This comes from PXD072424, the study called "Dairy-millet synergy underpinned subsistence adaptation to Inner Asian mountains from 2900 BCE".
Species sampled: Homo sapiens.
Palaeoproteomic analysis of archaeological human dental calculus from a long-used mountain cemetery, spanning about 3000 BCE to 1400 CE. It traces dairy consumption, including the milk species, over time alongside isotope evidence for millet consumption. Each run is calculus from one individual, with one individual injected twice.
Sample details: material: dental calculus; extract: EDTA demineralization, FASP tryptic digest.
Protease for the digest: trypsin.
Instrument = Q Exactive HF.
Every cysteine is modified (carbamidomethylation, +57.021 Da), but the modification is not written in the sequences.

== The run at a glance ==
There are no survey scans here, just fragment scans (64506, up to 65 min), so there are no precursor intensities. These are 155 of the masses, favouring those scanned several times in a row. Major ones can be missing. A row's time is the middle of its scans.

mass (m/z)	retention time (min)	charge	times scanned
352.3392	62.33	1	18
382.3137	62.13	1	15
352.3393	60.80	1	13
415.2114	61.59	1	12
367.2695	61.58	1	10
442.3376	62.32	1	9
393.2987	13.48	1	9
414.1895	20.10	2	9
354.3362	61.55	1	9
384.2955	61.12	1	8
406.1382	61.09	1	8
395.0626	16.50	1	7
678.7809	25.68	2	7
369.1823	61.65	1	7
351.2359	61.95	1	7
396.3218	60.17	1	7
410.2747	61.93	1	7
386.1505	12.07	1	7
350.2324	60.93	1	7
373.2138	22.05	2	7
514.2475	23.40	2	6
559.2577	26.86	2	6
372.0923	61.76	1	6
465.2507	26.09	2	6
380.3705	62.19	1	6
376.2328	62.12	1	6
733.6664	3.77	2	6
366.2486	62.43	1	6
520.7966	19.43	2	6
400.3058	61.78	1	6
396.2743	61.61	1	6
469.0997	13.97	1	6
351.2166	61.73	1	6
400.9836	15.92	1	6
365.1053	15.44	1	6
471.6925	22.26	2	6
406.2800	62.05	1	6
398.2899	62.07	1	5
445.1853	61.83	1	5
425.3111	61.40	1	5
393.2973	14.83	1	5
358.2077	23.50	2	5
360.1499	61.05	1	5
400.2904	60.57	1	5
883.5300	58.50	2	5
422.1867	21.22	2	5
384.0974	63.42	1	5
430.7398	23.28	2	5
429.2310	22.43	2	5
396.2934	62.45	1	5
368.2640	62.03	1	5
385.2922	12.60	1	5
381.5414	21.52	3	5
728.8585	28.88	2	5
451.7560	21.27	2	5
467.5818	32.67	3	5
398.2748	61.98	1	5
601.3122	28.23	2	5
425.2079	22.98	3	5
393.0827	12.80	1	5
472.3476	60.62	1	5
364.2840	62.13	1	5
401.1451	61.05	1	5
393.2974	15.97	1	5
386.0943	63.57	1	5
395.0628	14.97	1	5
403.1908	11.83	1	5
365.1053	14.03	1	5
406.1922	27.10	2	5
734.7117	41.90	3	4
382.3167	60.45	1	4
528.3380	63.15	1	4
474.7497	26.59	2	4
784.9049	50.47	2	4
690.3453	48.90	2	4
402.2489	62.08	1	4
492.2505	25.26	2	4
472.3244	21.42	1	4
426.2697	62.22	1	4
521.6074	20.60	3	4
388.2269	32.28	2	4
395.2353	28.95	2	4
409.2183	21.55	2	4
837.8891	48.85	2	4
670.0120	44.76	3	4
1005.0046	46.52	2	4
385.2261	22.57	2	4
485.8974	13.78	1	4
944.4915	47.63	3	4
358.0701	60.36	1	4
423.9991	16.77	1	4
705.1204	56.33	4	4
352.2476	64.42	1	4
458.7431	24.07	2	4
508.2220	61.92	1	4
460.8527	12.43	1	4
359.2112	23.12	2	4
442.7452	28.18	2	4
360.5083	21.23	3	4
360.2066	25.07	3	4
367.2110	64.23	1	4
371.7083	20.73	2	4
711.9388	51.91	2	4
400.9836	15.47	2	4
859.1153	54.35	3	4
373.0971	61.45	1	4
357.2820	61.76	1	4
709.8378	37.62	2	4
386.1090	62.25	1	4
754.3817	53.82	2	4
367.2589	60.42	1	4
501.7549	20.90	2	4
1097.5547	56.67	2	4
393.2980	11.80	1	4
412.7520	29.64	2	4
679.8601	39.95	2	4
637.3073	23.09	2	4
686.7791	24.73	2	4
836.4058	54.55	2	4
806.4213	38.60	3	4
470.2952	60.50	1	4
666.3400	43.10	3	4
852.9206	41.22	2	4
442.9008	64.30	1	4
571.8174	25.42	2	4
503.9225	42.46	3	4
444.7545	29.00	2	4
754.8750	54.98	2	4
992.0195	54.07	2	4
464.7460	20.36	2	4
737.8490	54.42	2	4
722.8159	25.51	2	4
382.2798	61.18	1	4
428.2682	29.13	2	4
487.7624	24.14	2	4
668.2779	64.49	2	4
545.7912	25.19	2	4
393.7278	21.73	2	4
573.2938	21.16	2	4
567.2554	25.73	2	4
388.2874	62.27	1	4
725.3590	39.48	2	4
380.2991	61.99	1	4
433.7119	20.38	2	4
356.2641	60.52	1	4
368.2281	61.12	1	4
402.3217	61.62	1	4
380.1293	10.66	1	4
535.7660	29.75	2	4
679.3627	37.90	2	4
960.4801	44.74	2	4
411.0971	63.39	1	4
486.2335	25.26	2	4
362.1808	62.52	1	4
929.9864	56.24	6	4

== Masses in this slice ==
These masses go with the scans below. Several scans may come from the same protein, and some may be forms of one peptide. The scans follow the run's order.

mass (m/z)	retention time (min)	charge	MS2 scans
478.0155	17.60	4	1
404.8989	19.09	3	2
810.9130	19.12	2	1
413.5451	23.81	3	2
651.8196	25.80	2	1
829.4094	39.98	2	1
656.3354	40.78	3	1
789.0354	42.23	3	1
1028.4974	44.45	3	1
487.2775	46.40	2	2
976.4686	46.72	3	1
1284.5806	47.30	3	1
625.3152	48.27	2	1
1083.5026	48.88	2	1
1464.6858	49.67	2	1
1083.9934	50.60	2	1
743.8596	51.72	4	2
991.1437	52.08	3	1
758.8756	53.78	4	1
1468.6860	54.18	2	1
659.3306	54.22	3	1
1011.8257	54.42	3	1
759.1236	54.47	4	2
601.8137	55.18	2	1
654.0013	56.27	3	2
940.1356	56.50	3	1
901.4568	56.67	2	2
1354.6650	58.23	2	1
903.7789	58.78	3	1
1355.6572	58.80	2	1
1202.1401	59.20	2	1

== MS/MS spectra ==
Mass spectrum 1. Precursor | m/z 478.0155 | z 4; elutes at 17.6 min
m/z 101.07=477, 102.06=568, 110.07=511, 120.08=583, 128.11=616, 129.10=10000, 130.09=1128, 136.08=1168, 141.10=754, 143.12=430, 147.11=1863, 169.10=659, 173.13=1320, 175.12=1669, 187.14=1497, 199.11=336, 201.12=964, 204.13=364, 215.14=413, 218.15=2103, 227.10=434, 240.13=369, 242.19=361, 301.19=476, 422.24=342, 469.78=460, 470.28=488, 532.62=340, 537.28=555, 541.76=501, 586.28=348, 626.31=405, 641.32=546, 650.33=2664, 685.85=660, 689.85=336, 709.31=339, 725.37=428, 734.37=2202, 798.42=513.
Possible sequences:
- VTIKPAPETEKRPQ(deam)DAK, fairly confident, 95%
Source protein: Complement C3 (C3, P01024)
Matched peaks: 102.06 is imm(E), 129.10 is y1-H2O, 130.09 is y1-NH3, 147.11 is y1, 173.13 is a2, 201.12 is b2, 218.15 is y2, 422.24 is y7²⁺, 532.62 is y14³⁺, 537.28 is y9²⁺, 641.32 is y11-H2O²⁺, 650.33 is y11²⁺, 685.85 is y12²⁺, 725.37 is y13-H2O²⁺, 734.37 is y13²⁺, 798.42 is y14²⁺

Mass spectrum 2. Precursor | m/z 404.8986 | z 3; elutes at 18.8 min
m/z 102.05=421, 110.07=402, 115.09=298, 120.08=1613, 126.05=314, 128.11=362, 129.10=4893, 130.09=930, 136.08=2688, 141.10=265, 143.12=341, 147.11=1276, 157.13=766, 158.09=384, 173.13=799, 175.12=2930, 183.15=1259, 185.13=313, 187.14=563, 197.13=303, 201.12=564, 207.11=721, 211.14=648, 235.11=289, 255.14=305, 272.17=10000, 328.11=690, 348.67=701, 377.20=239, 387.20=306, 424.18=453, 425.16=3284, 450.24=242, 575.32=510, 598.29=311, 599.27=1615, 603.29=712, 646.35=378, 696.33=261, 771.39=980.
Compared with scan 1, the neutral mass is about 696.36 Da lighter. Recurring here: that scan's b2 and y1. Shifted by that mass, divided by the ion's charge: that scan's y14²⁺ to 450.24 (y8²⁺ here).
Possible sequences:
- VTIKPAPETEK, fairly confident, 90%
Source protein: Complement C3 (C3, P01024)
Matched peaks: 102.05 is imm(E), 129.10 is y1-H2O, 130.09 is y1-NH3, 147.11 is y1, 173.13 is a2, 201.12 is b2, 377.20 is y3, 450.24 is y8²⁺, 603.29 is y5, 771.39 is y7

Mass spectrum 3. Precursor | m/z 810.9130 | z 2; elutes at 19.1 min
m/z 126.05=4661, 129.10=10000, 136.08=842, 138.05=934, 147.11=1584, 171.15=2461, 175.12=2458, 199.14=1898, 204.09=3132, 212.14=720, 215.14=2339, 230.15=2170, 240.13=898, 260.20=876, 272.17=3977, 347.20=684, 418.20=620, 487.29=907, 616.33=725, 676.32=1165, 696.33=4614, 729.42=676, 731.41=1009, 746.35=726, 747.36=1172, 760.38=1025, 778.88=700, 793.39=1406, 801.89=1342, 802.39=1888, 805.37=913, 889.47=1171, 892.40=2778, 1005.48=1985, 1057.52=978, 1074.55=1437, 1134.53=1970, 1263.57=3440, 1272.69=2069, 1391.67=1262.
Possible sequences:
- TKKQ(deam)ELSEAEQ(deam)ATR, confident, 99%
Source protein: Complement C3 (C3, P01024)
Matched peaks: 175.12 is y1, 212.14 is b2-H2O, 230.15 is b2, 347.20 is y3, 487.29 is b4, 616.33 is b5, 676.32 is y6, 696.33 is y12²⁺, 729.42 is b6, 760.38 is y13²⁺, 802.39 is precursor-NH3²⁺, 805.37 is y7, 892.40 is y8, 1005.48 is y9, 1134.53 is y10, 1263.57 is y11, 1391.67 is y12

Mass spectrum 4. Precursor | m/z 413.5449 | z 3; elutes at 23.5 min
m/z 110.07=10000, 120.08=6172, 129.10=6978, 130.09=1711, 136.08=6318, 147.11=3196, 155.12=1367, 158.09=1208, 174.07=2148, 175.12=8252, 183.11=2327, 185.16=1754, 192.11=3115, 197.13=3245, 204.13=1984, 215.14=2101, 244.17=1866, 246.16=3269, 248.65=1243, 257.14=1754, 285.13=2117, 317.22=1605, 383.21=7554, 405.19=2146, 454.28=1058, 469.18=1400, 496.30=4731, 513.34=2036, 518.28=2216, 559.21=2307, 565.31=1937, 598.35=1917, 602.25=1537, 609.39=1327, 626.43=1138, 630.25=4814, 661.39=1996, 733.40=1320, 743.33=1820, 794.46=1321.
Possible sequences:
- HFCGGALIHAR, confident, 99%
Source protein: Azurocidin (AZU1, P20160)
Matched peaks: 110.07 is imm(H), 120.08 is imm(F), 158.09 is y1-NH3, 175.12 is y1, 192.11 is y3²⁺, 246.16 is y2, 248.65 is y4²⁺, 257.14 is a2, 285.13 is b2, 383.21 is y3, 496.30 is y4, 559.21 is b5, 602.25 is a6, 609.39 is y5, 630.25 is b6, 743.33 is b7, 794.46 is y8

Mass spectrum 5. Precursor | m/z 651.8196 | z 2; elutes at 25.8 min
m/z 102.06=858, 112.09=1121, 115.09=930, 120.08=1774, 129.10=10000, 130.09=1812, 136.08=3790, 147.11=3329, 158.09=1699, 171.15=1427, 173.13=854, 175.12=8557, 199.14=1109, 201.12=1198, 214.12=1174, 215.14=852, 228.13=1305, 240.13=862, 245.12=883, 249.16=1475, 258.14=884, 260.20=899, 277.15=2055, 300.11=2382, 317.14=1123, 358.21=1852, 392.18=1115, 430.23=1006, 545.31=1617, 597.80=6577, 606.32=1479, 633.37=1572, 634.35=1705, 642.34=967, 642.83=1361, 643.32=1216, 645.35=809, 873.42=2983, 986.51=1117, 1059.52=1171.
Possible sequences:
- CRIPACIAGER, leaning, 65%
Source protein: Neutrophil defensin 3 (DEFA3, P59666) (or a close relative), if the peptide is right
Matched peaks: 102.06 is imm(E), 112.09 is imm(R-NH3), 158.09 is y1-NH3, 175.12 is y1, 300.11 is b2-NH3, 317.14 is b2, 430.23 is b3, 545.31 is y5, 642.83 is precursor-H2O²⁺, 643.32 is precursor-NH3²⁺, 873.42 is y8, 986.51 is y9

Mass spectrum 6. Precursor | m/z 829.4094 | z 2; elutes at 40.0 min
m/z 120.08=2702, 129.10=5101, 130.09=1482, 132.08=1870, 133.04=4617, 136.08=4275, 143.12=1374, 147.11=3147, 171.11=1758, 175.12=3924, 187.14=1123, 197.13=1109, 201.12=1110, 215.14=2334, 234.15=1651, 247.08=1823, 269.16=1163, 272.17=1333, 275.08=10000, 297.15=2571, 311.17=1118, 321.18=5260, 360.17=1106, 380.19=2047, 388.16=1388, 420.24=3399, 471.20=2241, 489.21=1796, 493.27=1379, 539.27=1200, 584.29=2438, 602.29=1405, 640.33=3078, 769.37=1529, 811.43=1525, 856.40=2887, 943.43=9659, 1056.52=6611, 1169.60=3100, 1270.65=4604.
Possible sequences:
- GGCITLISSEGYVSSK, confident, 99%
Source protein: Polymeric immunoglobulin receptor (PIGR, P01833)
Matched peaks: 129.10 is y1-H2O, 130.09 is y1-NH3, 133.04 is imm(C(cam)), 136.08 is imm(Y), 147.11 is y1, 187.14 is internal IT-CO, 197.13 is internal IT-H2O, 201.12 is internal IS, 215.14 is internal IT, 234.15 is y2, 247.08 is a3, 275.08 is b3, 321.18 is y3, 360.17 is a4, 388.16 is b4, 420.24 is y4, 471.20 is b5-H2O, 489.21 is b5, 584.29 is b6-H2O, 602.29 is b6, 640.33 is y6, 769.37 is y7, 856.40 is y8, 943.43 is y9, 1056.52 is y10, 1169.60 is y11, 1270.65 is y12

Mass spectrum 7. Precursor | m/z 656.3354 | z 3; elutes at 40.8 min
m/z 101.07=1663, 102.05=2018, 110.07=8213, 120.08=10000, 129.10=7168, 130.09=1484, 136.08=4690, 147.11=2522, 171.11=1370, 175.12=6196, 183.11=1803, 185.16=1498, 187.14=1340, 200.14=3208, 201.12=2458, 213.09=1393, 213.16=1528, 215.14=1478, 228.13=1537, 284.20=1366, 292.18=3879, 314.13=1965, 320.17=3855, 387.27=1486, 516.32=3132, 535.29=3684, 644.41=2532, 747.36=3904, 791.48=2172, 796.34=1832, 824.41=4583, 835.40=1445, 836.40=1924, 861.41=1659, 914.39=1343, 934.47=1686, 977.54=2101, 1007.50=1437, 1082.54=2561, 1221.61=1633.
Possible sequences:
- GLLLRCYTQ(deam)N(deam)IDTLER, doubtful, 25%
- TEAQAFTETKGNVICLGK, doubtful, 10%
Source protein: NAD-dependent protein deacetylase sirtuin-2 (SIRT2, Q8IXJ6), if the peptide is right
Matched peaks (top candidate): 102.05 is imm(E), 136.08 is imm(Y), 171.11 is b2, 175.12 is y1, 284.20 is b3

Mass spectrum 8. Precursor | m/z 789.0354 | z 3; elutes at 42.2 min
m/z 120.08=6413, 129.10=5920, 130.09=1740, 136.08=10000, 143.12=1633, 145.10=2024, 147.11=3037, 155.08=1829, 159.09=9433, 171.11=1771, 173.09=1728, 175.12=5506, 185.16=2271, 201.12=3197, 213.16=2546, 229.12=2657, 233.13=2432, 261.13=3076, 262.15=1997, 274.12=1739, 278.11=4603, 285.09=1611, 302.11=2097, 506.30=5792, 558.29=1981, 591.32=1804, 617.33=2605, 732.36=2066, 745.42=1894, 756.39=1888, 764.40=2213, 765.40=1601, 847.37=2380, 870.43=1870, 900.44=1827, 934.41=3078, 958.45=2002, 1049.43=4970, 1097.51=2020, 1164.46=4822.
Possible sequences: unidentified

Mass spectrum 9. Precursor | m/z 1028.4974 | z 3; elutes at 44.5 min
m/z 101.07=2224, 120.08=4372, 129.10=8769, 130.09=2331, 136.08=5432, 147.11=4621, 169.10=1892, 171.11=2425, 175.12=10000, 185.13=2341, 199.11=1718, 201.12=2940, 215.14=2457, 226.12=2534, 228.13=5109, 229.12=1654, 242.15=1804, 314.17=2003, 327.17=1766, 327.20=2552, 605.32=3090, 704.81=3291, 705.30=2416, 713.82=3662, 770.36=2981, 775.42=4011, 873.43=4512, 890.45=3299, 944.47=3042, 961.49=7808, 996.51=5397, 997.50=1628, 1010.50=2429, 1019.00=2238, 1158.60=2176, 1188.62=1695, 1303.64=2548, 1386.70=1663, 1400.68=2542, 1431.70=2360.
Possible sequences:
- TPGAVNACHLSCSALLQDNIADAVACAKR, fairly confident, 90%
Source protein: Lysozyme C (LYZ, P61626)
Matched peaks: 101.07 is imm(Q), 171.11 is a2, 175.12 is y1, 185.13 is internal AL, 199.11 is b2, 201.12 is internal LS, 226.12 is internal PGA, 228.13 is a3, 242.15 is internal LQ, 327.17 is b4, 605.32 is y5, 704.81 is b14-H2O²⁺, 705.30 is b14-NH3²⁺, 713.82 is b14²⁺, 770.36 is b15²⁺, 775.42 is y7, 873.43 is y8-NH3, 890.45 is y8, 944.47 is y9-NH3, 961.49 is y9, 1188.62 is y11, 1303.64 is y12, 1431.70 is y13

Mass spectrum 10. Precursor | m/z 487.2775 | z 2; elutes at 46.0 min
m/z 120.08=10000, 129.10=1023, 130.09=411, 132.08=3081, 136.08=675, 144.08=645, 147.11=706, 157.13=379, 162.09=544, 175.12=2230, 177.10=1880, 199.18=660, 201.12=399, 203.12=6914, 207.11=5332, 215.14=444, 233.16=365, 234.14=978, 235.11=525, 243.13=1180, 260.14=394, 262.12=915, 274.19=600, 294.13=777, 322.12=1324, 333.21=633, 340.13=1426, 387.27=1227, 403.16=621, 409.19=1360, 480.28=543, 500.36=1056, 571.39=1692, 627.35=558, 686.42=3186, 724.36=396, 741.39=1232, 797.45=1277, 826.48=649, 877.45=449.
Possible sequences:
- TWN(deam)AVLLR, confident, 98%
Source protein: UDP-glucose 4-epimerase (GALE, Q14376)
Matched peaks: 175.12 is y1, 260.14 is a2, 403.16 is b3, 500.36 is y4, 571.39 is y5, 686.42 is y6

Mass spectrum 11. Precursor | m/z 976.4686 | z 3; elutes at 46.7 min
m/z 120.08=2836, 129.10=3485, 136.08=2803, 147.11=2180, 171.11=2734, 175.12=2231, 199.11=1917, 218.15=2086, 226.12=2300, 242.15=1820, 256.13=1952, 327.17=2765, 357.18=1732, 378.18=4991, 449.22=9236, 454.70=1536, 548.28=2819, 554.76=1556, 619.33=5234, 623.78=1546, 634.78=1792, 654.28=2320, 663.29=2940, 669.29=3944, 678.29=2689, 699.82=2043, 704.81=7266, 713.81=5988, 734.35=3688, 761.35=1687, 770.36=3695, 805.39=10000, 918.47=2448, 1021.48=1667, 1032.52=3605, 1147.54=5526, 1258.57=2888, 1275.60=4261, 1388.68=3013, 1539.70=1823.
Relative to scan 9, this peptide measures about 156.09 Da lighter. Shared peaks include that scan's b2, b4, b14²⁺ and b15²⁺. Moved by the same mass: scan 9's y7 to 619.33 (y6 here), y8 to 734.35 (y7 here), y9 to 805.39 (y8 here), y11 to 1032.52 (y10 here), y12 to 1147.54 (y11 here).
Possible sequences:
- TPGAVNACHLSCSALLQDNIADAVACAK, confident, 99%
Source protein: Lysozyme C (LYZ, P61626)
Matched peaks: 129.10 is y1-H2O, 147.11 is y1, 171.11 is a2, 199.11 is b2, 218.15 is y2, 226.12 is internal PGA, 242.15 is internal LQ, 256.13 is b3, 327.17 is b4, 357.18 is internal LQD, 378.18 is y3, 449.22 is y4, 454.70 is b9²⁺, 548.28 is y5, 554.76 is b11²⁺, 619.33 is y6, 634.78 is b12²⁺, 669.29 is b13-H2O²⁺, 678.29 is b13²⁺, 704.81 is b14-H2O²⁺, 713.81 is b14²⁺, 734.35 is y7, 761.35 is b15-H2O²⁺, 770.36 is b15²⁺, 805.39 is y8, 918.47 is y9, 1021.48 is b10, 1032.52 is y10, 1147.54 is y11, 1258.57 is y12-NH3, 1275.60 is y12, 1388.68 is y13, 1539.70 is b15

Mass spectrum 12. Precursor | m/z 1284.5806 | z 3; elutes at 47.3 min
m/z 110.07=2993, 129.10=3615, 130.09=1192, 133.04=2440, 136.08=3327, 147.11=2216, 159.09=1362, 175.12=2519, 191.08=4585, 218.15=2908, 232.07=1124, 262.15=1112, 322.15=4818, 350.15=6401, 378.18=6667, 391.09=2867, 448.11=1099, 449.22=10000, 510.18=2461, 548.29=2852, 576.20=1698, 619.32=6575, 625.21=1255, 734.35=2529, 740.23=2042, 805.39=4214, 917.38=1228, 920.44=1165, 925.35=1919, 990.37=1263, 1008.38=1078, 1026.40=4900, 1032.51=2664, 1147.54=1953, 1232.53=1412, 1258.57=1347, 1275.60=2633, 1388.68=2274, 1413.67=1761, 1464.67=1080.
Relative to scan 11, the neutral mass is about 924.34 Da heavier. Recurring here: that scan's y5, y6, y7, y8, y10, y11, y12 and y13. Shifted by that mass, divided by the ion's charge: scan 11's b15²⁺ to 1232.53 (b22²⁺ here).
Possible sequences:
- YWCN(deam)DGKTPGAVNACHLSCSALLQDNIADAVACAK, confident, 98%
Source protein: Lysozyme C (LYZ, P61626)
Matched peaks: 110.07 is imm(H), 129.10 is y1-H2O, 130.09 is y1-NH3, 133.04 is imm(C(cam)), 136.08 is imm(Y), 147.11 is y1, 159.09 is imm(W), 218.15 is y2, 232.07 is internal AC, 322.15 is a2, 350.15 is b2, 378.18 is y3, 391.09 is internal CN(deam)D, 448.11 is internal CN(deam)DG, 449.22 is y4, 510.18 is b3, 548.29 is y5, 619.32 is y6, 625.21 is b4, 734.35 is y7, 740.23 is b5, 805.39 is y8, 925.35 is b7, 1008.38 is b8-H2O, 1026.40 is b8, 1032.51 is y10, 1147.54 is y11, 1232.53 is b22²⁺, 1258.57 is y12-NH3, 1275.60 is y12, 1388.68 is y13, 1413.67 is y27²⁺

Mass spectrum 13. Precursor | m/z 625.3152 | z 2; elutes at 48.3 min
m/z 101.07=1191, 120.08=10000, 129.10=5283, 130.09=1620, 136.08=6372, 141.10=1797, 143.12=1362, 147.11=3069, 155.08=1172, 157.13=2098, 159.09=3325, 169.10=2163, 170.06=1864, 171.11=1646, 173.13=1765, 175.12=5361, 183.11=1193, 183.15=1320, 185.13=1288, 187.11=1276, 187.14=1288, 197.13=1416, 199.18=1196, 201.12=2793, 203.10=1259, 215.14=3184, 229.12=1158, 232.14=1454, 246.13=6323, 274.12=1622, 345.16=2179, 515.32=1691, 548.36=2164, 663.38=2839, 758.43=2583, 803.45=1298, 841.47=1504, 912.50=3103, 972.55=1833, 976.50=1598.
Possible sequences:
- CLAM(ox)GWGLLGR, confident, 99%
Source protein: Neutrophil elastase (ELANE, P08246)
Matched peaks: 159.09 is imm(W), 175.12 is y1, 232.14 is y2, 246.13 is a2, 274.12 is b2, 345.16 is b3, 515.32 is y5, 758.43 is y7, 841.47 is y8-CH4SO, 912.50 is y9-CH4SO, 976.50 is y9

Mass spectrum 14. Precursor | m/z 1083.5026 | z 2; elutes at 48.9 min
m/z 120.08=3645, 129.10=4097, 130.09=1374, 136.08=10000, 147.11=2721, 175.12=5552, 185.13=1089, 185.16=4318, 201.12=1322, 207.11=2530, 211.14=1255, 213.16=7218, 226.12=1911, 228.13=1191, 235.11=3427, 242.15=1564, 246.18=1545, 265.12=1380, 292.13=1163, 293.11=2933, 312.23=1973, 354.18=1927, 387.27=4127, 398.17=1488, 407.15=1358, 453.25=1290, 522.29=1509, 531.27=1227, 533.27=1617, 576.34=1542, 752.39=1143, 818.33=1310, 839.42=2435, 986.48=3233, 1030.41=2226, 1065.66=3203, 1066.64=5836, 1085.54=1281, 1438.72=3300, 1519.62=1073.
Possible sequences:
- AYYENSPQQVFSTEFEVK, confident, 99%
Source protein: Complement C3 (C3, P01024)
Matched peaks: 120.08 is imm(F), 129.10 is y1-H2O, 130.09 is y1-NH3, 136.08 is imm(Y), 147.11 is y1, 207.11 is a2, 235.11 is b2, 246.18 is y2, 354.18 is internal PQQ, 398.17 is b3, 407.15 is internal YEN, 453.25 is internal PQQV, 522.29 is y4, 752.39 is y6, 839.42 is y7, 986.48 is y8, 1085.54 is y9, 1438.72 is y12

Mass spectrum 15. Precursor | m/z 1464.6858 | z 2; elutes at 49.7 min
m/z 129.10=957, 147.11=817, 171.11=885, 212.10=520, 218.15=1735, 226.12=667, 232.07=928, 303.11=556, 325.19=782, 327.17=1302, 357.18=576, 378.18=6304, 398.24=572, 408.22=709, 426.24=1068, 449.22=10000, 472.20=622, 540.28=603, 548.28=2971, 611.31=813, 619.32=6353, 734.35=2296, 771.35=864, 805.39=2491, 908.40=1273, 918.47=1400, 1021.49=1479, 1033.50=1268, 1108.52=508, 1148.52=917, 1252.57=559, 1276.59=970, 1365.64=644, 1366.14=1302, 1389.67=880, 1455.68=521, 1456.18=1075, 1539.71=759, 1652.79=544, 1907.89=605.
Against scan 11, this peptide measures about 0.97 Da heavier. The peaks in common include scan 11's y2, y3, y4, y5, y6, y7, y8 and y9. Shifted by that mass: that scan's y10 to 1033.50, y11 to 1148.52, y12 to 1276.59, y13 to 1389.67.
Possible sequences:
- TPGAVNACHLSCSALLQDN(deam)IADAVACAK, confident, 99%
Source protein: Lysozyme C (LYZ, P61626)
Matched peaks: 129.10 is y1-H2O, 147.11 is y1, 171.11 is a2, 218.15 is y2, 226.12 is internal PGA, 232.07 is internal AC, 303.11 is internal ACA, 325.19 is internal PGAV, 327.17 is b4, 357.18 is internal LQD, 378.18 is y3, 398.24 is a5, 408.22 is b5-H2O, 426.24 is b5, 449.22 is y4, 472.20 is internal LQDN(deam), 540.28 is b6, 548.28 is y5, 611.31 is b7, 619.32 is y6, 734.35 is y7, 771.35 is b8, 805.39 is y8, 908.40 is b9, 918.47 is y9, 1021.49 is b10, 1033.50 is y10, 1108.52 is b11, 1148.52 is y11, 1276.59 is y12, 1365.64 is y26²⁺, 1366.14 is y26²⁺+i, 1389.67 is y13, 1455.68 is precursor-H2O²⁺, 1456.18 is precursor-NH3²⁺, 1539.71 is b15, 1652.79 is b16, 1907.89 is y18

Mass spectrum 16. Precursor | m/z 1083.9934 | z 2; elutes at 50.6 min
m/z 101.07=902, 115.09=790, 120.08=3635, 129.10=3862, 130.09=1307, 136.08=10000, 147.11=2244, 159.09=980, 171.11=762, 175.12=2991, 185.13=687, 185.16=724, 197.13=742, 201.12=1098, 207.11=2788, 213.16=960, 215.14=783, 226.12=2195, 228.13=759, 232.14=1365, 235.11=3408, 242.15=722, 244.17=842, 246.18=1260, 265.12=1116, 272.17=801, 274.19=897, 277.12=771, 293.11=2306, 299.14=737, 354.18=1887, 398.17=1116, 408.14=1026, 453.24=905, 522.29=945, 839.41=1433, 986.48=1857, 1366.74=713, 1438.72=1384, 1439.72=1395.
Relative to scan 14, the neutral mass is about 0.98 Da heavier. The peaks in common include scan 14's b2, b3, y1, y2, y4, y7, y8 and y12.
Possible sequences:
- AYYEN(deam)SPQQVFSTEFEVK, leaning, 65%
- AYYENSPQQVFSTEFEVK via the M+1 peak, doubtful, 10%
- AYYENSPQ(deam)QVFSTEFEVK, doubtful, 5%
- AYYENSPQQ(deam)VFSTEFEVK, doubtful, 5%
Source protein: Complement C3 (C3, P01024)
Matched peaks (top candidate): 101.07 is imm(Q), 120.08 is imm(F), 129.10 is y1-H2O, 130.09 is y1-NH3, 136.08 is imm(Y), 147.11 is y1, 207.11 is a2, 226.12 is internal PQ, 228.13 is internal QV, 235.11 is b2, 246.18 is y2, 265.12 is internal YE-CO, 277.12 is internal EF, 293.11 is internal YE, 354.18 is internal PQQ, 398.17 is b3, 408.14 is internal YEN(deam), 453.24 is internal PQQV, 522.29 is y4, 839.41 is y7, 986.48 is y8, 1438.72 is y12, 1439.72 is y12+i

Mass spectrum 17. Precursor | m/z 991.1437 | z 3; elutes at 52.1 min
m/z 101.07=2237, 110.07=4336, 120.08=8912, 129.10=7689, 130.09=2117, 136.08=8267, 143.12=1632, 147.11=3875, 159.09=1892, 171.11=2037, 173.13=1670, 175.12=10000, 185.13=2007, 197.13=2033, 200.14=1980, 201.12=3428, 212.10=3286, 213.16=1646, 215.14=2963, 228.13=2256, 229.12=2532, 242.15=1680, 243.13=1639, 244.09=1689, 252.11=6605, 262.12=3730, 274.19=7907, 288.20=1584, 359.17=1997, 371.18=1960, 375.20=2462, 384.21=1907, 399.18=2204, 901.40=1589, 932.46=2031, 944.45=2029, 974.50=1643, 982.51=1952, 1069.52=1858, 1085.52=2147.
Possible sequences:
- GGHFCGATLIAPNFVMSAAHCVANVN(deam)VR, fairly confident, 85%
- GGHFCGATLIAPNFVMSAAHCVAN(deam)VNVR, doubtful, 5%
Source protein: Neutrophil elastase (ELANE, P08246)
Matched peaks (top candidate): 110.07 is imm(H), 120.08 is imm(F), 175.12 is y1, 252.11 is b3, 274.19 is y2, 359.17 is internal PNF, 371.18 is a4, 399.18 is b4, 901.40 is b9, 932.46 is y8, 1069.52 is y9, 1085.52 is b11

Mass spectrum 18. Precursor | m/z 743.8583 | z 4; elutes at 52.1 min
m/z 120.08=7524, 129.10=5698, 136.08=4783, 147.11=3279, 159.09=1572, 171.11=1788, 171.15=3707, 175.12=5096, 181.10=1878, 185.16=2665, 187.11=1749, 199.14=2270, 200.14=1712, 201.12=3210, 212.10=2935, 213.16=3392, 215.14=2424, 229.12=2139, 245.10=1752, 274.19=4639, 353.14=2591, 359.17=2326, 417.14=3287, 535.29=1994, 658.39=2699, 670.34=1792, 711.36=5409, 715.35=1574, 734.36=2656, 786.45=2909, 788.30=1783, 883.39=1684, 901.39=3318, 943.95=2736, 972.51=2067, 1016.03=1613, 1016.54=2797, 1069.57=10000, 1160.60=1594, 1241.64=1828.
Possible sequences:
- GGHFCGATLIAPNFVMSAAHCVAN(deam)VNVR via the M+1 peak, doubtful, 35%
- GGHFCGATLIAPN(deam)FVMSAAHCVANVNVR via the M+1 peak, doubtful, 15%
Source protein: Neutrophil elastase (ELANE, P08246), if the peptide is right
Matched peaks (top candidate): 120.08 is imm(F), 175.12 is y1, 274.19 is y2, 359.17 is internal PNF, 883.39 is b9-H2O, 901.39 is b9, 943.95 is y17²⁺

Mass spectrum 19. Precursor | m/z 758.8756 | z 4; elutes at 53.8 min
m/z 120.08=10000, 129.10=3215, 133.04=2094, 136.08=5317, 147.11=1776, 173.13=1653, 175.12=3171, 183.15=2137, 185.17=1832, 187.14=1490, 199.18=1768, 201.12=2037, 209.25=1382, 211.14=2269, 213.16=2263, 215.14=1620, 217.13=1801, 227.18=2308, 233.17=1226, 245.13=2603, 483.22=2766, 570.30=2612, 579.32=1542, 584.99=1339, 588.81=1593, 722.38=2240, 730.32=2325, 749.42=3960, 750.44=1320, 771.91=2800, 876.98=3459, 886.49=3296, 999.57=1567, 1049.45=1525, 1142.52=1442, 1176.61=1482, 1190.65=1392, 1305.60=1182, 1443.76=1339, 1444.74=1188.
Possible sequences:
- GRQ(deam)AGVCFGDSGSPLVCNGLIHGIASFVR, fairly confident, 85%
Source protein: Neutrophil elastase (ELANE, P08246)
Matched peaks: 120.08 is imm(F), 133.04 is imm(C(cam)), 175.12 is y1, 183.15 is internal PL-CO, 185.17 is internal LV-CO, 199.18 is internal LI-CO, 211.14 is internal PL, 213.16 is internal LV, 227.18 is internal LI, 570.30 is b6, 579.32 is y5, 584.99 is y16³⁺, 722.38 is y13²⁺, 730.32 is b7, 749.42 is y7, 771.91 is y14²⁺, 876.98 is y16²⁺, 886.49 is y8, 999.57 is y9, 1049.45 is b10, 1443.76 is y13

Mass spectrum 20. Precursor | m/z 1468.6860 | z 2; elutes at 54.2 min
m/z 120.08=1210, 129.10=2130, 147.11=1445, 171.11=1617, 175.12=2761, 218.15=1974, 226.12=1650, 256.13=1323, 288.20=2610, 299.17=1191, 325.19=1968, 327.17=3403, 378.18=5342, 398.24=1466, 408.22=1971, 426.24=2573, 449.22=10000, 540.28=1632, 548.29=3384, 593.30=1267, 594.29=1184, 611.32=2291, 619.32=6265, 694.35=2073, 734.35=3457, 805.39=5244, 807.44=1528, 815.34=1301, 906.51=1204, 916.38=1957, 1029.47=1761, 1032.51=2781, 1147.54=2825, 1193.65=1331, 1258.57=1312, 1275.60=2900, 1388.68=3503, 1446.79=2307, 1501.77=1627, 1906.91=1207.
Possible sequences:
- FVM(ox)TAASCFQSQ(deam)NPGVSTVVLGAYDLR via the M+1 peak, doubtful, 20%
- FVM(ox)TAASCFQ(deam)SQNPGVSTVVLGAYDLR via the M+1 peak, doubtful, 15%
- FVM(ox)TAASCFQ(deam)SQ(deam)NPGVSTVVLGAYDLR, doubtful, 15%
- FVM(ox)TAASCFQSQ(deam)N(deam)PGVSTVVLGAYDLR, doubtful, 15%
Source protein: Azurocidin (AZU1, P20160), if the peptide is right
Matched peaks (top candidate): 120.08 is imm(F), 175.12 is y1, 288.20 is y2, 548.29 is y4-H2O, 619.32 is y5-H2O, 694.35 is y6, 807.44 is y7, 906.51 is y8, 1193.65 is y11, 1446.79 is y14

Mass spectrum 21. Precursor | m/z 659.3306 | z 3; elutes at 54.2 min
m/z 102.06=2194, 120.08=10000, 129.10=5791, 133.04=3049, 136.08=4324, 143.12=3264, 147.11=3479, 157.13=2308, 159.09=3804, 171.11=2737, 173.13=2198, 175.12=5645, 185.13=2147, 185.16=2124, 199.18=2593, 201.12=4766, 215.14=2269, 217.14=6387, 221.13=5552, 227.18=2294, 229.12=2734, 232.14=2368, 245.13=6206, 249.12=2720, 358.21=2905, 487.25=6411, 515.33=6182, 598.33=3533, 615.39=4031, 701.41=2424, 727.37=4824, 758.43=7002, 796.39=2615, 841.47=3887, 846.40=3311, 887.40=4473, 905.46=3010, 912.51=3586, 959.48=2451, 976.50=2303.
Relative to scan 13, this peptide measures about 726.35 Da heavier. Shared peaks include that scan's y1, y2, y5, y7 and y9.
Possible sequences:
- RLGN(deam)GVQ(deam)CLAM(ox)GWGLLGR, fairly confident, 90%
Source protein: Neutrophil elastase (ELANE, P08246)
Matched peaks: 133.04 is imm(C(cam)), 159.09 is imm(W), 175.12 is y1, 232.14 is y2, 515.33 is y5, 598.33 is b6, 701.41 is y6, 727.37 is b7, 758.43 is y7, 841.47 is y8-CH4SO, 887.40 is b8, 905.46 is y8, 912.51 is y9-CH4SO, 959.48 is y9-NH3, 976.50 is y9

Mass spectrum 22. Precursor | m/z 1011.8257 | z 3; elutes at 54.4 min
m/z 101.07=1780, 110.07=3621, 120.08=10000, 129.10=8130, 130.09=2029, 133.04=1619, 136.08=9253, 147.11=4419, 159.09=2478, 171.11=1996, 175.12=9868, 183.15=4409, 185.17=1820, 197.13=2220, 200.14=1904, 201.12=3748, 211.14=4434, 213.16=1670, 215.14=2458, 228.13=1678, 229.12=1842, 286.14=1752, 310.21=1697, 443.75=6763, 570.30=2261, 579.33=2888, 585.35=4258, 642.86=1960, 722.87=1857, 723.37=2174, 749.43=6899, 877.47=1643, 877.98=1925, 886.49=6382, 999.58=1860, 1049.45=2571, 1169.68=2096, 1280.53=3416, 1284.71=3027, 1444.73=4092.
Against scan 19, this peptide measures about 0.98 Da heavier. Shared peaks include scan 19's b6, b10, y1, y5, y7, y8 and y9. Moved by the same mass, divided by the ion's charge: scan 19's y13 to 1444.73, y13²⁺ to 722.87, y16²⁺ to 877.47.
Possible sequences:
- GRQ(deam)AGVCFGDSGSPLVCN(deam)GLIHGIASFVR, leaning, 80%
Source protein: Neutrophil elastase (ELANE, P08246), if the peptide is right
Matched peaks: 110.07 is imm(H), 120.08 is imm(F), 133.04 is imm(C(cam)), 171.11 is internal GL, 175.12 is y1, 183.15 is internal PL-CO, 185.17 is internal LV-CO, 211.14 is internal PL, 213.16 is internal LV, 228.13 is internal AGV, 286.14 is internal N(deam)GL, 310.21 is internal PLV, 443.75 is y8²⁺, 570.30 is b6, 579.33 is y5, 585.35 is y11²⁺, 642.86 is y12²⁺, 722.87 is y13²⁺, 723.37 is y13²⁺+i, 749.43 is y7, 877.47 is y16²⁺, 877.98 is y16²⁺+i, 886.49 is y8, 999.58 is y9, 1049.45 is b10, 1169.68 is y11, 1280.53 is b13, 1284.71 is y12, 1444.73 is y13

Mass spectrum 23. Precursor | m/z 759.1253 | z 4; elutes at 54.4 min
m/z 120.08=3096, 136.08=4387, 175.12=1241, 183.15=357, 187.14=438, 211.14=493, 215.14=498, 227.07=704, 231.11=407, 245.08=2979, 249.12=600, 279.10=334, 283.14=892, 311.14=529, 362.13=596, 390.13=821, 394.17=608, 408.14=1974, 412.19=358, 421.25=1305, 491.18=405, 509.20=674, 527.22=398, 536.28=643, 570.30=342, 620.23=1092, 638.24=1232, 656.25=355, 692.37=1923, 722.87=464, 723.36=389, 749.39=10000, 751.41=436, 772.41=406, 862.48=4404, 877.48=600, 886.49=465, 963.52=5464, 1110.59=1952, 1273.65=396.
Possible sequences:
- GRQAGVCFGDSGSPLVCN(deam)GLIHGIASFVR via the M+1 peak, doubtful, 35%
- GRQ(deam)AGVCFGDSGSPLVCN(deam)GLIHGIASFVR, doubtful, 20%
Source protein: Neutrophil elastase (ELANE, P08246), if the peptide is right
Matched peaks (top candidate): 120.08 is imm(F), 175.12 is y1, 421.25 is y3, 722.87 is y13²⁺, 772.41 is y14²⁺, 877.48 is y16²⁺, 886.49 is y8

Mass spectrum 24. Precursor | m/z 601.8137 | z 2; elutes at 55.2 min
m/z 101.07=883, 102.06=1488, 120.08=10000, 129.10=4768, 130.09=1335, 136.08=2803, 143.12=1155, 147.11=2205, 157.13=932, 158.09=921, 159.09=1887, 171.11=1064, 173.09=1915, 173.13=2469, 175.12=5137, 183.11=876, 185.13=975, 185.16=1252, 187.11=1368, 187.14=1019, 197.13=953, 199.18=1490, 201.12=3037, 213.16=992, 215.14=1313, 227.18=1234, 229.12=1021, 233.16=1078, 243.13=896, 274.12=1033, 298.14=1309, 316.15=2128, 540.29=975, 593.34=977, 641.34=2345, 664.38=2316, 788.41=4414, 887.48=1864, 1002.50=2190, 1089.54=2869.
Possible sequences:
- ISN(deam)VFTFAFR, confident, 99%
Source protein: Lactoperoxidase (LPO, P22079)
Matched peaks: 120.08 is imm(F), 158.09 is y1-NH3, 173.13 is a2, 175.12 is y1, 183.11 is b2-H2O, 201.12 is b2, 298.14 is b3-H2O, 316.15 is b3, 540.29 is y4, 641.34 is y5, 788.41 is y6, 887.48 is y7, 1002.50 is y8, 1089.54 is y9

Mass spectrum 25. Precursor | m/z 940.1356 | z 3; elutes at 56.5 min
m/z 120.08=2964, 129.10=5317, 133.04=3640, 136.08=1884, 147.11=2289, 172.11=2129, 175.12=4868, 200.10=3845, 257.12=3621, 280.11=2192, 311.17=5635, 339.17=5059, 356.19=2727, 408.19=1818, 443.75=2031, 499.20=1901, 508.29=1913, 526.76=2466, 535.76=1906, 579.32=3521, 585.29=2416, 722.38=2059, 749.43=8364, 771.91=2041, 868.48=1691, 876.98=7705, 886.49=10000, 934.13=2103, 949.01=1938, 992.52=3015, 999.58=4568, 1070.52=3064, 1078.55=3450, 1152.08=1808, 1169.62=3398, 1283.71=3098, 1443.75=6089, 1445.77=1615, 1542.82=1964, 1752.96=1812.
Against scan 19, the neutral mass is about 214.09 Da lighter. The peaks in common include scan 19's y5, y7, y8, y9, y13, y13²⁺, y14²⁺ and y16²⁺.
Possible sequences:
- QAGVCFGDSGSPLVCNGLIHGIASFVR, confident, 99%
Source protein: Neutrophil elastase (ELANE, P08246)
Matched peaks: 120.08 is imm(F), 133.04 is imm(C(cam)), 172.11 is a2, 175.12 is y1, 200.10 is b2, 257.12 is b3, 339.17 is b4-NH3, 356.19 is b4, 443.75 is y8²⁺, 499.20 is b5-NH3, 508.29 is y4, 579.32 is y5, 722.38 is y13²⁺, 749.43 is y7, 771.91 is y14²⁺, 868.48 is y8-H2O, 876.98 is y16²⁺, 886.49 is y8, 934.13 is precursor-H2O³⁺, 949.01 is y18²⁺, 992.52 is y19²⁺, 999.58 is y9, 1078.55 is y21²⁺, 1152.08 is y22²⁺, 1283.71 is y12, 1443.75 is y13, 1542.82 is y14, 1752.96 is y16

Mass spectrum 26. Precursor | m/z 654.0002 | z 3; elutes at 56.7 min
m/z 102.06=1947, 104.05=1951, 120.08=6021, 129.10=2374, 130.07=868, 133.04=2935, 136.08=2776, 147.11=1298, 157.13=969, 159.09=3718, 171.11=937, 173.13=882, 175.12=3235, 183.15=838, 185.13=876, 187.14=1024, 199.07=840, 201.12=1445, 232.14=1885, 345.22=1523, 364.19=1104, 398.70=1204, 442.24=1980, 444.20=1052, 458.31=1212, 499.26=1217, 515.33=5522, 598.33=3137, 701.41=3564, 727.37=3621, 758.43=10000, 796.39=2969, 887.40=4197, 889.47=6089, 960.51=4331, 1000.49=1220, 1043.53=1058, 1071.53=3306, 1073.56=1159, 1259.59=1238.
Against scan 21, the neutral mass is about 15.99 Da lighter. Recurring here: that scan's b6, b7, b8, y1, y2, y5, y6 and y7. Moved by the same mass: that scan's y8 to 889.47, y9 to 960.51.
Possible sequences:
- RLGN(deam)GVQ(deam)CLAMGWGLLGR, fairly confident, 95%
Source protein: Neutrophil elastase (ELANE, P08246)
Matched peaks: 104.05 is imm(M), 133.04 is imm(C(cam)), 157.13 is internal LA-CO, 159.09 is imm(W), 171.11 is internal LG, 175.12 is y1, 185.13 is internal LA, 232.14 is y2, 345.22 is y3, 364.19 is b7²⁺, 442.24 is b4, 444.20 is b8²⁺, 458.31 is y4, 499.26 is b5, 515.33 is y5, 598.33 is b6, 701.41 is y6, 727.37 is b7, 758.43 is y7, 887.40 is b8, 889.47 is y8, 960.51 is y9, 1000.49 is b9, 1043.53 is a10, 1071.53 is b10, 1259.59 is b12

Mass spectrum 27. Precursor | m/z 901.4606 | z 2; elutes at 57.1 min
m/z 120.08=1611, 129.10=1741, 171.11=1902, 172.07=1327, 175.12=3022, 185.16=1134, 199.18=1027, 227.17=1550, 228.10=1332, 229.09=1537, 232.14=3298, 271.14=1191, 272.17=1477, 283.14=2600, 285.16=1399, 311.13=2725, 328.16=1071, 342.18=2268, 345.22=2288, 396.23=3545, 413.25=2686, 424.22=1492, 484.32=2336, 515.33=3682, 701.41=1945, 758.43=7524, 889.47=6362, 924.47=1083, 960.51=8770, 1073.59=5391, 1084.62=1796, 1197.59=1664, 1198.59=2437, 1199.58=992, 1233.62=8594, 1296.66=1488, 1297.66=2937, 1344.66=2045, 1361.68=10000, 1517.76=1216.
Against scan 26, the neutral mass is about 158.07 Da lighter. The peaks in common include scan 26's y1, y2, y3, y5, y6, y7, y8 and y9.
Possible sequences:
- LGNGVQCLAMGWGLLGR, confident, 99%
Source protein: Neutrophil elastase (ELANE, P08246)
Matched peaks: 171.11 is b2, 172.07 is internal GN, 175.12 is y1, 199.18 is internal LL-CO, 227.17 is internal LL, 229.09 is internal GNG, 232.14 is y2, 271.14 is internal NGV, 285.16 is b3, 328.16 is internal GNGV, 342.18 is b4, 345.22 is y3, 424.22 is b5-NH3, 515.33 is y5, 701.41 is y6, 758.43 is y7, 889.47 is y8, 960.51 is y9, 1073.59 is y10, 1233.62 is y11, 1344.66 is y12-NH3, 1361.68 is y12

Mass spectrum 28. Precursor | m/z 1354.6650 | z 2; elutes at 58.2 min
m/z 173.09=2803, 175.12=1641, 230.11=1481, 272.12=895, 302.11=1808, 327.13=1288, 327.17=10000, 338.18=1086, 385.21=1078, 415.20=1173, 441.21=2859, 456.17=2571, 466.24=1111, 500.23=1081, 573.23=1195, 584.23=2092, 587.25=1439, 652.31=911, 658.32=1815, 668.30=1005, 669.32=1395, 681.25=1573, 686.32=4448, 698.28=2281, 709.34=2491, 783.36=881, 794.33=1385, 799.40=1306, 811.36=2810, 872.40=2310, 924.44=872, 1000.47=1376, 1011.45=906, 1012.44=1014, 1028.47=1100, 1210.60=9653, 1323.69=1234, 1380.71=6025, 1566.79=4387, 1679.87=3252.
Possible sequences:
- FAPDNEQNILWGLPLQYGWQYR, confident, 99%
Source protein: Protein LEG1 homolog (LEG1, Q6P5S2)
Matched peaks: 175.12 is y1, 327.13 is internal PDN, 338.18 is y2, 456.17 is internal PDNE, 466.24 is y3, 584.23 is internal PDNEQ, 698.28 is internal PDNEQN, 709.34 is y5, 872.40 is y6, 1000.47 is y7, 1011.45 is b9-H2O, 1012.44 is b9-NH3, 1210.60 is y9, 1323.69 is y10, 1380.71 is y11, 1566.79 is y12, 1679.87 is y13

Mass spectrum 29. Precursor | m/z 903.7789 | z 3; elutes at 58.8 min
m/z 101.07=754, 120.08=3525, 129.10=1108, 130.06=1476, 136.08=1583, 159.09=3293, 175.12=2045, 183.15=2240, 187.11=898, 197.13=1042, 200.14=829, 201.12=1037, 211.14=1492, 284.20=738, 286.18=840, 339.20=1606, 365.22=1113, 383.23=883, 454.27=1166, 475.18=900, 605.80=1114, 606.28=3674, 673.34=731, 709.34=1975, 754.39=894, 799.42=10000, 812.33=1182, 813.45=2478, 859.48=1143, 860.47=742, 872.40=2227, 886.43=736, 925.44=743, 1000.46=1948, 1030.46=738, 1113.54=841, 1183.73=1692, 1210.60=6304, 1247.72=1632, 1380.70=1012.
Possible sequences:
- FAPDNEQNILWGLPLQYGWQYR via the M+1 peak, tentative, 50%
- FAPDNEQN(deam)ILWGLPLQYGWQYR, doubtful, 15%
- FAPDN(deam)EQNILWGLPLQYGWQYR, doubtful, 10%
- FAPDNEQ(deam)NILWGLPLQYGWQYR, doubtful, 10%
Source protein: Protein LEG1 homolog (LEG1, Q6P5S2)
Matched peaks (top candidate): 101.07 is imm(Q), 120.08 is imm(F), 136.08 is imm(Y), 159.09 is imm(W), 175.12 is y1, 339.20 is internal PLQ, 605.80 is y9²⁺, 709.34 is y5, 872.40 is y6, 1000.46 is y7, 1113.54 is y8, 1210.60 is y9, 1380.70 is y11

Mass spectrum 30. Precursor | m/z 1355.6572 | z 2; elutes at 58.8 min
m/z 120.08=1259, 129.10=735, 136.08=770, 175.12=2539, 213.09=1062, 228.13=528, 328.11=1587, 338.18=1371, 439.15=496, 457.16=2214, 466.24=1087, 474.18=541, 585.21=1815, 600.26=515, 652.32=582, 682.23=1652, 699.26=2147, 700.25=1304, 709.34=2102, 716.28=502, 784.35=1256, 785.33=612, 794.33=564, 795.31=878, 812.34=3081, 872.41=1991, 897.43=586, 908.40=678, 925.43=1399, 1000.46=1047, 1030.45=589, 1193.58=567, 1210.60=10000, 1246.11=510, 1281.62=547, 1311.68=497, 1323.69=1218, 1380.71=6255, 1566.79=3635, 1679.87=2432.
Possible sequences:
- FAPDN(deam)EQNILWGLPLQYGWQYR via the M+1 peak, leaning, 70%
- FAPDNEQ(deam)NILWGLPLQYGWQYR via the M+1 peak, doubtful, 20%
Source protein: Protein LEG1 homolog (LEG1, Q6P5S2)
Matched peaks (top candidate): 120.08 is imm(F), 136.08 is imm(Y), 175.12 is y1, 213.09 is internal PD, 228.13 is internal NI, 328.11 is internal PDN(deam), 338.18 is y2, 457.16 is internal PDN(deam)E, 466.24 is y3, 585.21 is internal PDN(deam)EQ, 652.32 is y4, 699.26 is internal PDN(deam)EQN, 709.34 is y5, 872.41 is y6, 1000.46 is y7, 1030.45 is b9, 1193.58 is y9-NH3, 1210.60 is y9, 1246.11 is y20²⁺, 1281.62 is y21²⁺, 1323.69 is y10, 1380.71 is y11, 1566.79 is y12, 1679.87 is y13

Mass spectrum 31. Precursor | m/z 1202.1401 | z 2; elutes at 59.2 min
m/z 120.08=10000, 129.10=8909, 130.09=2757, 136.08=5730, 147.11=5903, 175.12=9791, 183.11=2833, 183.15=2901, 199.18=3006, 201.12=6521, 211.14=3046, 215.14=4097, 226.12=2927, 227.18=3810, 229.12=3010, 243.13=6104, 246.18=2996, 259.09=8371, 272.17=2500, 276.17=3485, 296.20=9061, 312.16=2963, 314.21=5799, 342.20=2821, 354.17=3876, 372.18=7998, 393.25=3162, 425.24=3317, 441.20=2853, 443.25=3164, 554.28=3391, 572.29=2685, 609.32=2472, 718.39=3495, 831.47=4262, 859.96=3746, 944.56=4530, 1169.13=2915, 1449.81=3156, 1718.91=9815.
Possible sequences:
- LSLLEEPGN(deam)GTFTVILNQLTSR, fairly confident, 85%
Source protein: Polymeric immunoglobulin receptor (PIGR, P01833)
Matched peaks: 120.08 is imm(F), 175.12 is y1, 183.11 is b2-H2O, 201.12 is b2, 296.20 is b3-H2O, 314.21 is b3, 354.17 is internal LEE-H2O, 372.18 is internal LEE, 443.25 is internal SLLE, 718.39 is y6, 831.47 is y7, 859.96 is y16²⁺, 944.56 is y8, 1449.81 is y13, 1718.91 is y16

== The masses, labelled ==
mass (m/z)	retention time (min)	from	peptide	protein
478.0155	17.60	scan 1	VTIKPAPETEKRPQ(deam)DAK	C3
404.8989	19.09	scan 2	VTIKPAPETEK	C3
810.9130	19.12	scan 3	TKKQ(deam)ELSEAEQ(deam)ATR	C3
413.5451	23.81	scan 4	HFCGGALIHAR	AZU1
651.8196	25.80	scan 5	CRIPACIAGER (uncertain)	DEFA3 (or a close relative), if the peptide is right
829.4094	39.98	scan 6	GGCITLISSEGYVSSK	PIGR
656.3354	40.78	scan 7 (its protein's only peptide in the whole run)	GLLLRCYTQ(deam)N(deam)IDTLER (only a guess)	SIRT2, if the peptide is right (rests on one peptide)
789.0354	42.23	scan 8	not assigned	-
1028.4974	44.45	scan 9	TPGAVNACHLSCSALLQDNIADAVACAKR	LYZ
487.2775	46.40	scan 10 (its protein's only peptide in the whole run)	TWN(deam)AVLLR	GALE (rests on one peptide)
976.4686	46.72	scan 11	TPGAVNACHLSCSALLQDNIADAVACAK	LYZ
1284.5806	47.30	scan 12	YWCN(deam)DGKTPGAVNACHLSCSALLQDNIADAVACAK	LYZ
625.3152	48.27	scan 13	CLAM(ox)GWGLLGR	ELANE
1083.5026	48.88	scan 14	AYYENSPQQVFSTEFEVK	C3
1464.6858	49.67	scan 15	TPGAVNACHLSCSALLQDN(deam)IADAVACAK	LYZ
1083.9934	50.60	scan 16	AYYEN(deam)SPQQVFSTEFEVK (modification uncertain)	C3
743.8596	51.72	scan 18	GGHFCGATLIAPNFVMSAAHCVAN(deam)VNVR via the M+1 peak (only a guess)	ELANE, if the peptide is right
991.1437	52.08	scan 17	GGHFCGATLIAPNFVMSAAHCVANVN(deam)VR (site uncertain)	ELANE
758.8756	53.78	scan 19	GRQ(deam)AGVCFGDSGSPLVCNGLIHGIASFVR	ELANE
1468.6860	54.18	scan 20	FVM(ox)TAASCFQSQ(deam)NPGVSTVVLGAYDLR via the M+1 peak (only a guess)	AZU1, if the peptide is right
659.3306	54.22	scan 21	RLGN(deam)GVQ(deam)CLAM(ox)GWGLLGR	ELANE
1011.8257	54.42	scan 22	GRQ(deam)AGVCFGDSGSPLVCN(deam)GLIHGIASFVR (uncertain)	ELANE, if the peptide is right
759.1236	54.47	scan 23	GRQAGVCFGDSGSPLVCN(deam)GLIHGIASFVR via the M+1 peak (only a guess)	ELANE, if the peptide is right
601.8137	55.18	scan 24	ISN(deam)VFTFAFR	LPO
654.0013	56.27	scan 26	RLGN(deam)GVQ(deam)CLAMGWGLLGR	ELANE
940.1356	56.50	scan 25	QAGVCFGDSGSPLVCNGLIHGIASFVR	ELANE
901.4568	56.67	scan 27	LGNGVQCLAMGWGLLGR	ELANE
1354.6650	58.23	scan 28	FAPDNEQNILWGLPLQYGWQYR	LEG1
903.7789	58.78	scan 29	FAPDNEQNILWGLPLQYGWQYR via the M+1 peak (modification uncertain)	LEG1
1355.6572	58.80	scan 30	FAPDN(deam)EQNILWGLPLQYGWQYR via the M+1 peak (uncertain)	LEG1
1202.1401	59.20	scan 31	LSLLEEPGN(deam)GTFTVILNQLTSR	PIGR

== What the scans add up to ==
- Scans 1, 2, 3, 14 and 16: 4 peptides of Complement C3 (C3, P01024). These scans cover residues 208-225, 426-439 and 1365-1381 of its 1663 residues.
- Scans 6 and 31: 2 peptides of Polymeric immunoglobulin receptor (PIGR, P01833). These scans cover residues 62-77 and 413-434 of its 764 residues.
- Scans 9, 11, 12 and 15: 3 peptides of Lysozyme C (LYZ, P61626). These scans cover residues 81-116 of its 148 residues.
- Scans 13, 17, 19, 21, 25, 26 and 27: 6 peptides of Neutrophil elastase (ELANE, P08246). These scans cover residues 51-78, 144-161 and 192-220 of its 267 residues. Scans 18, 22 and 23 may belong here too.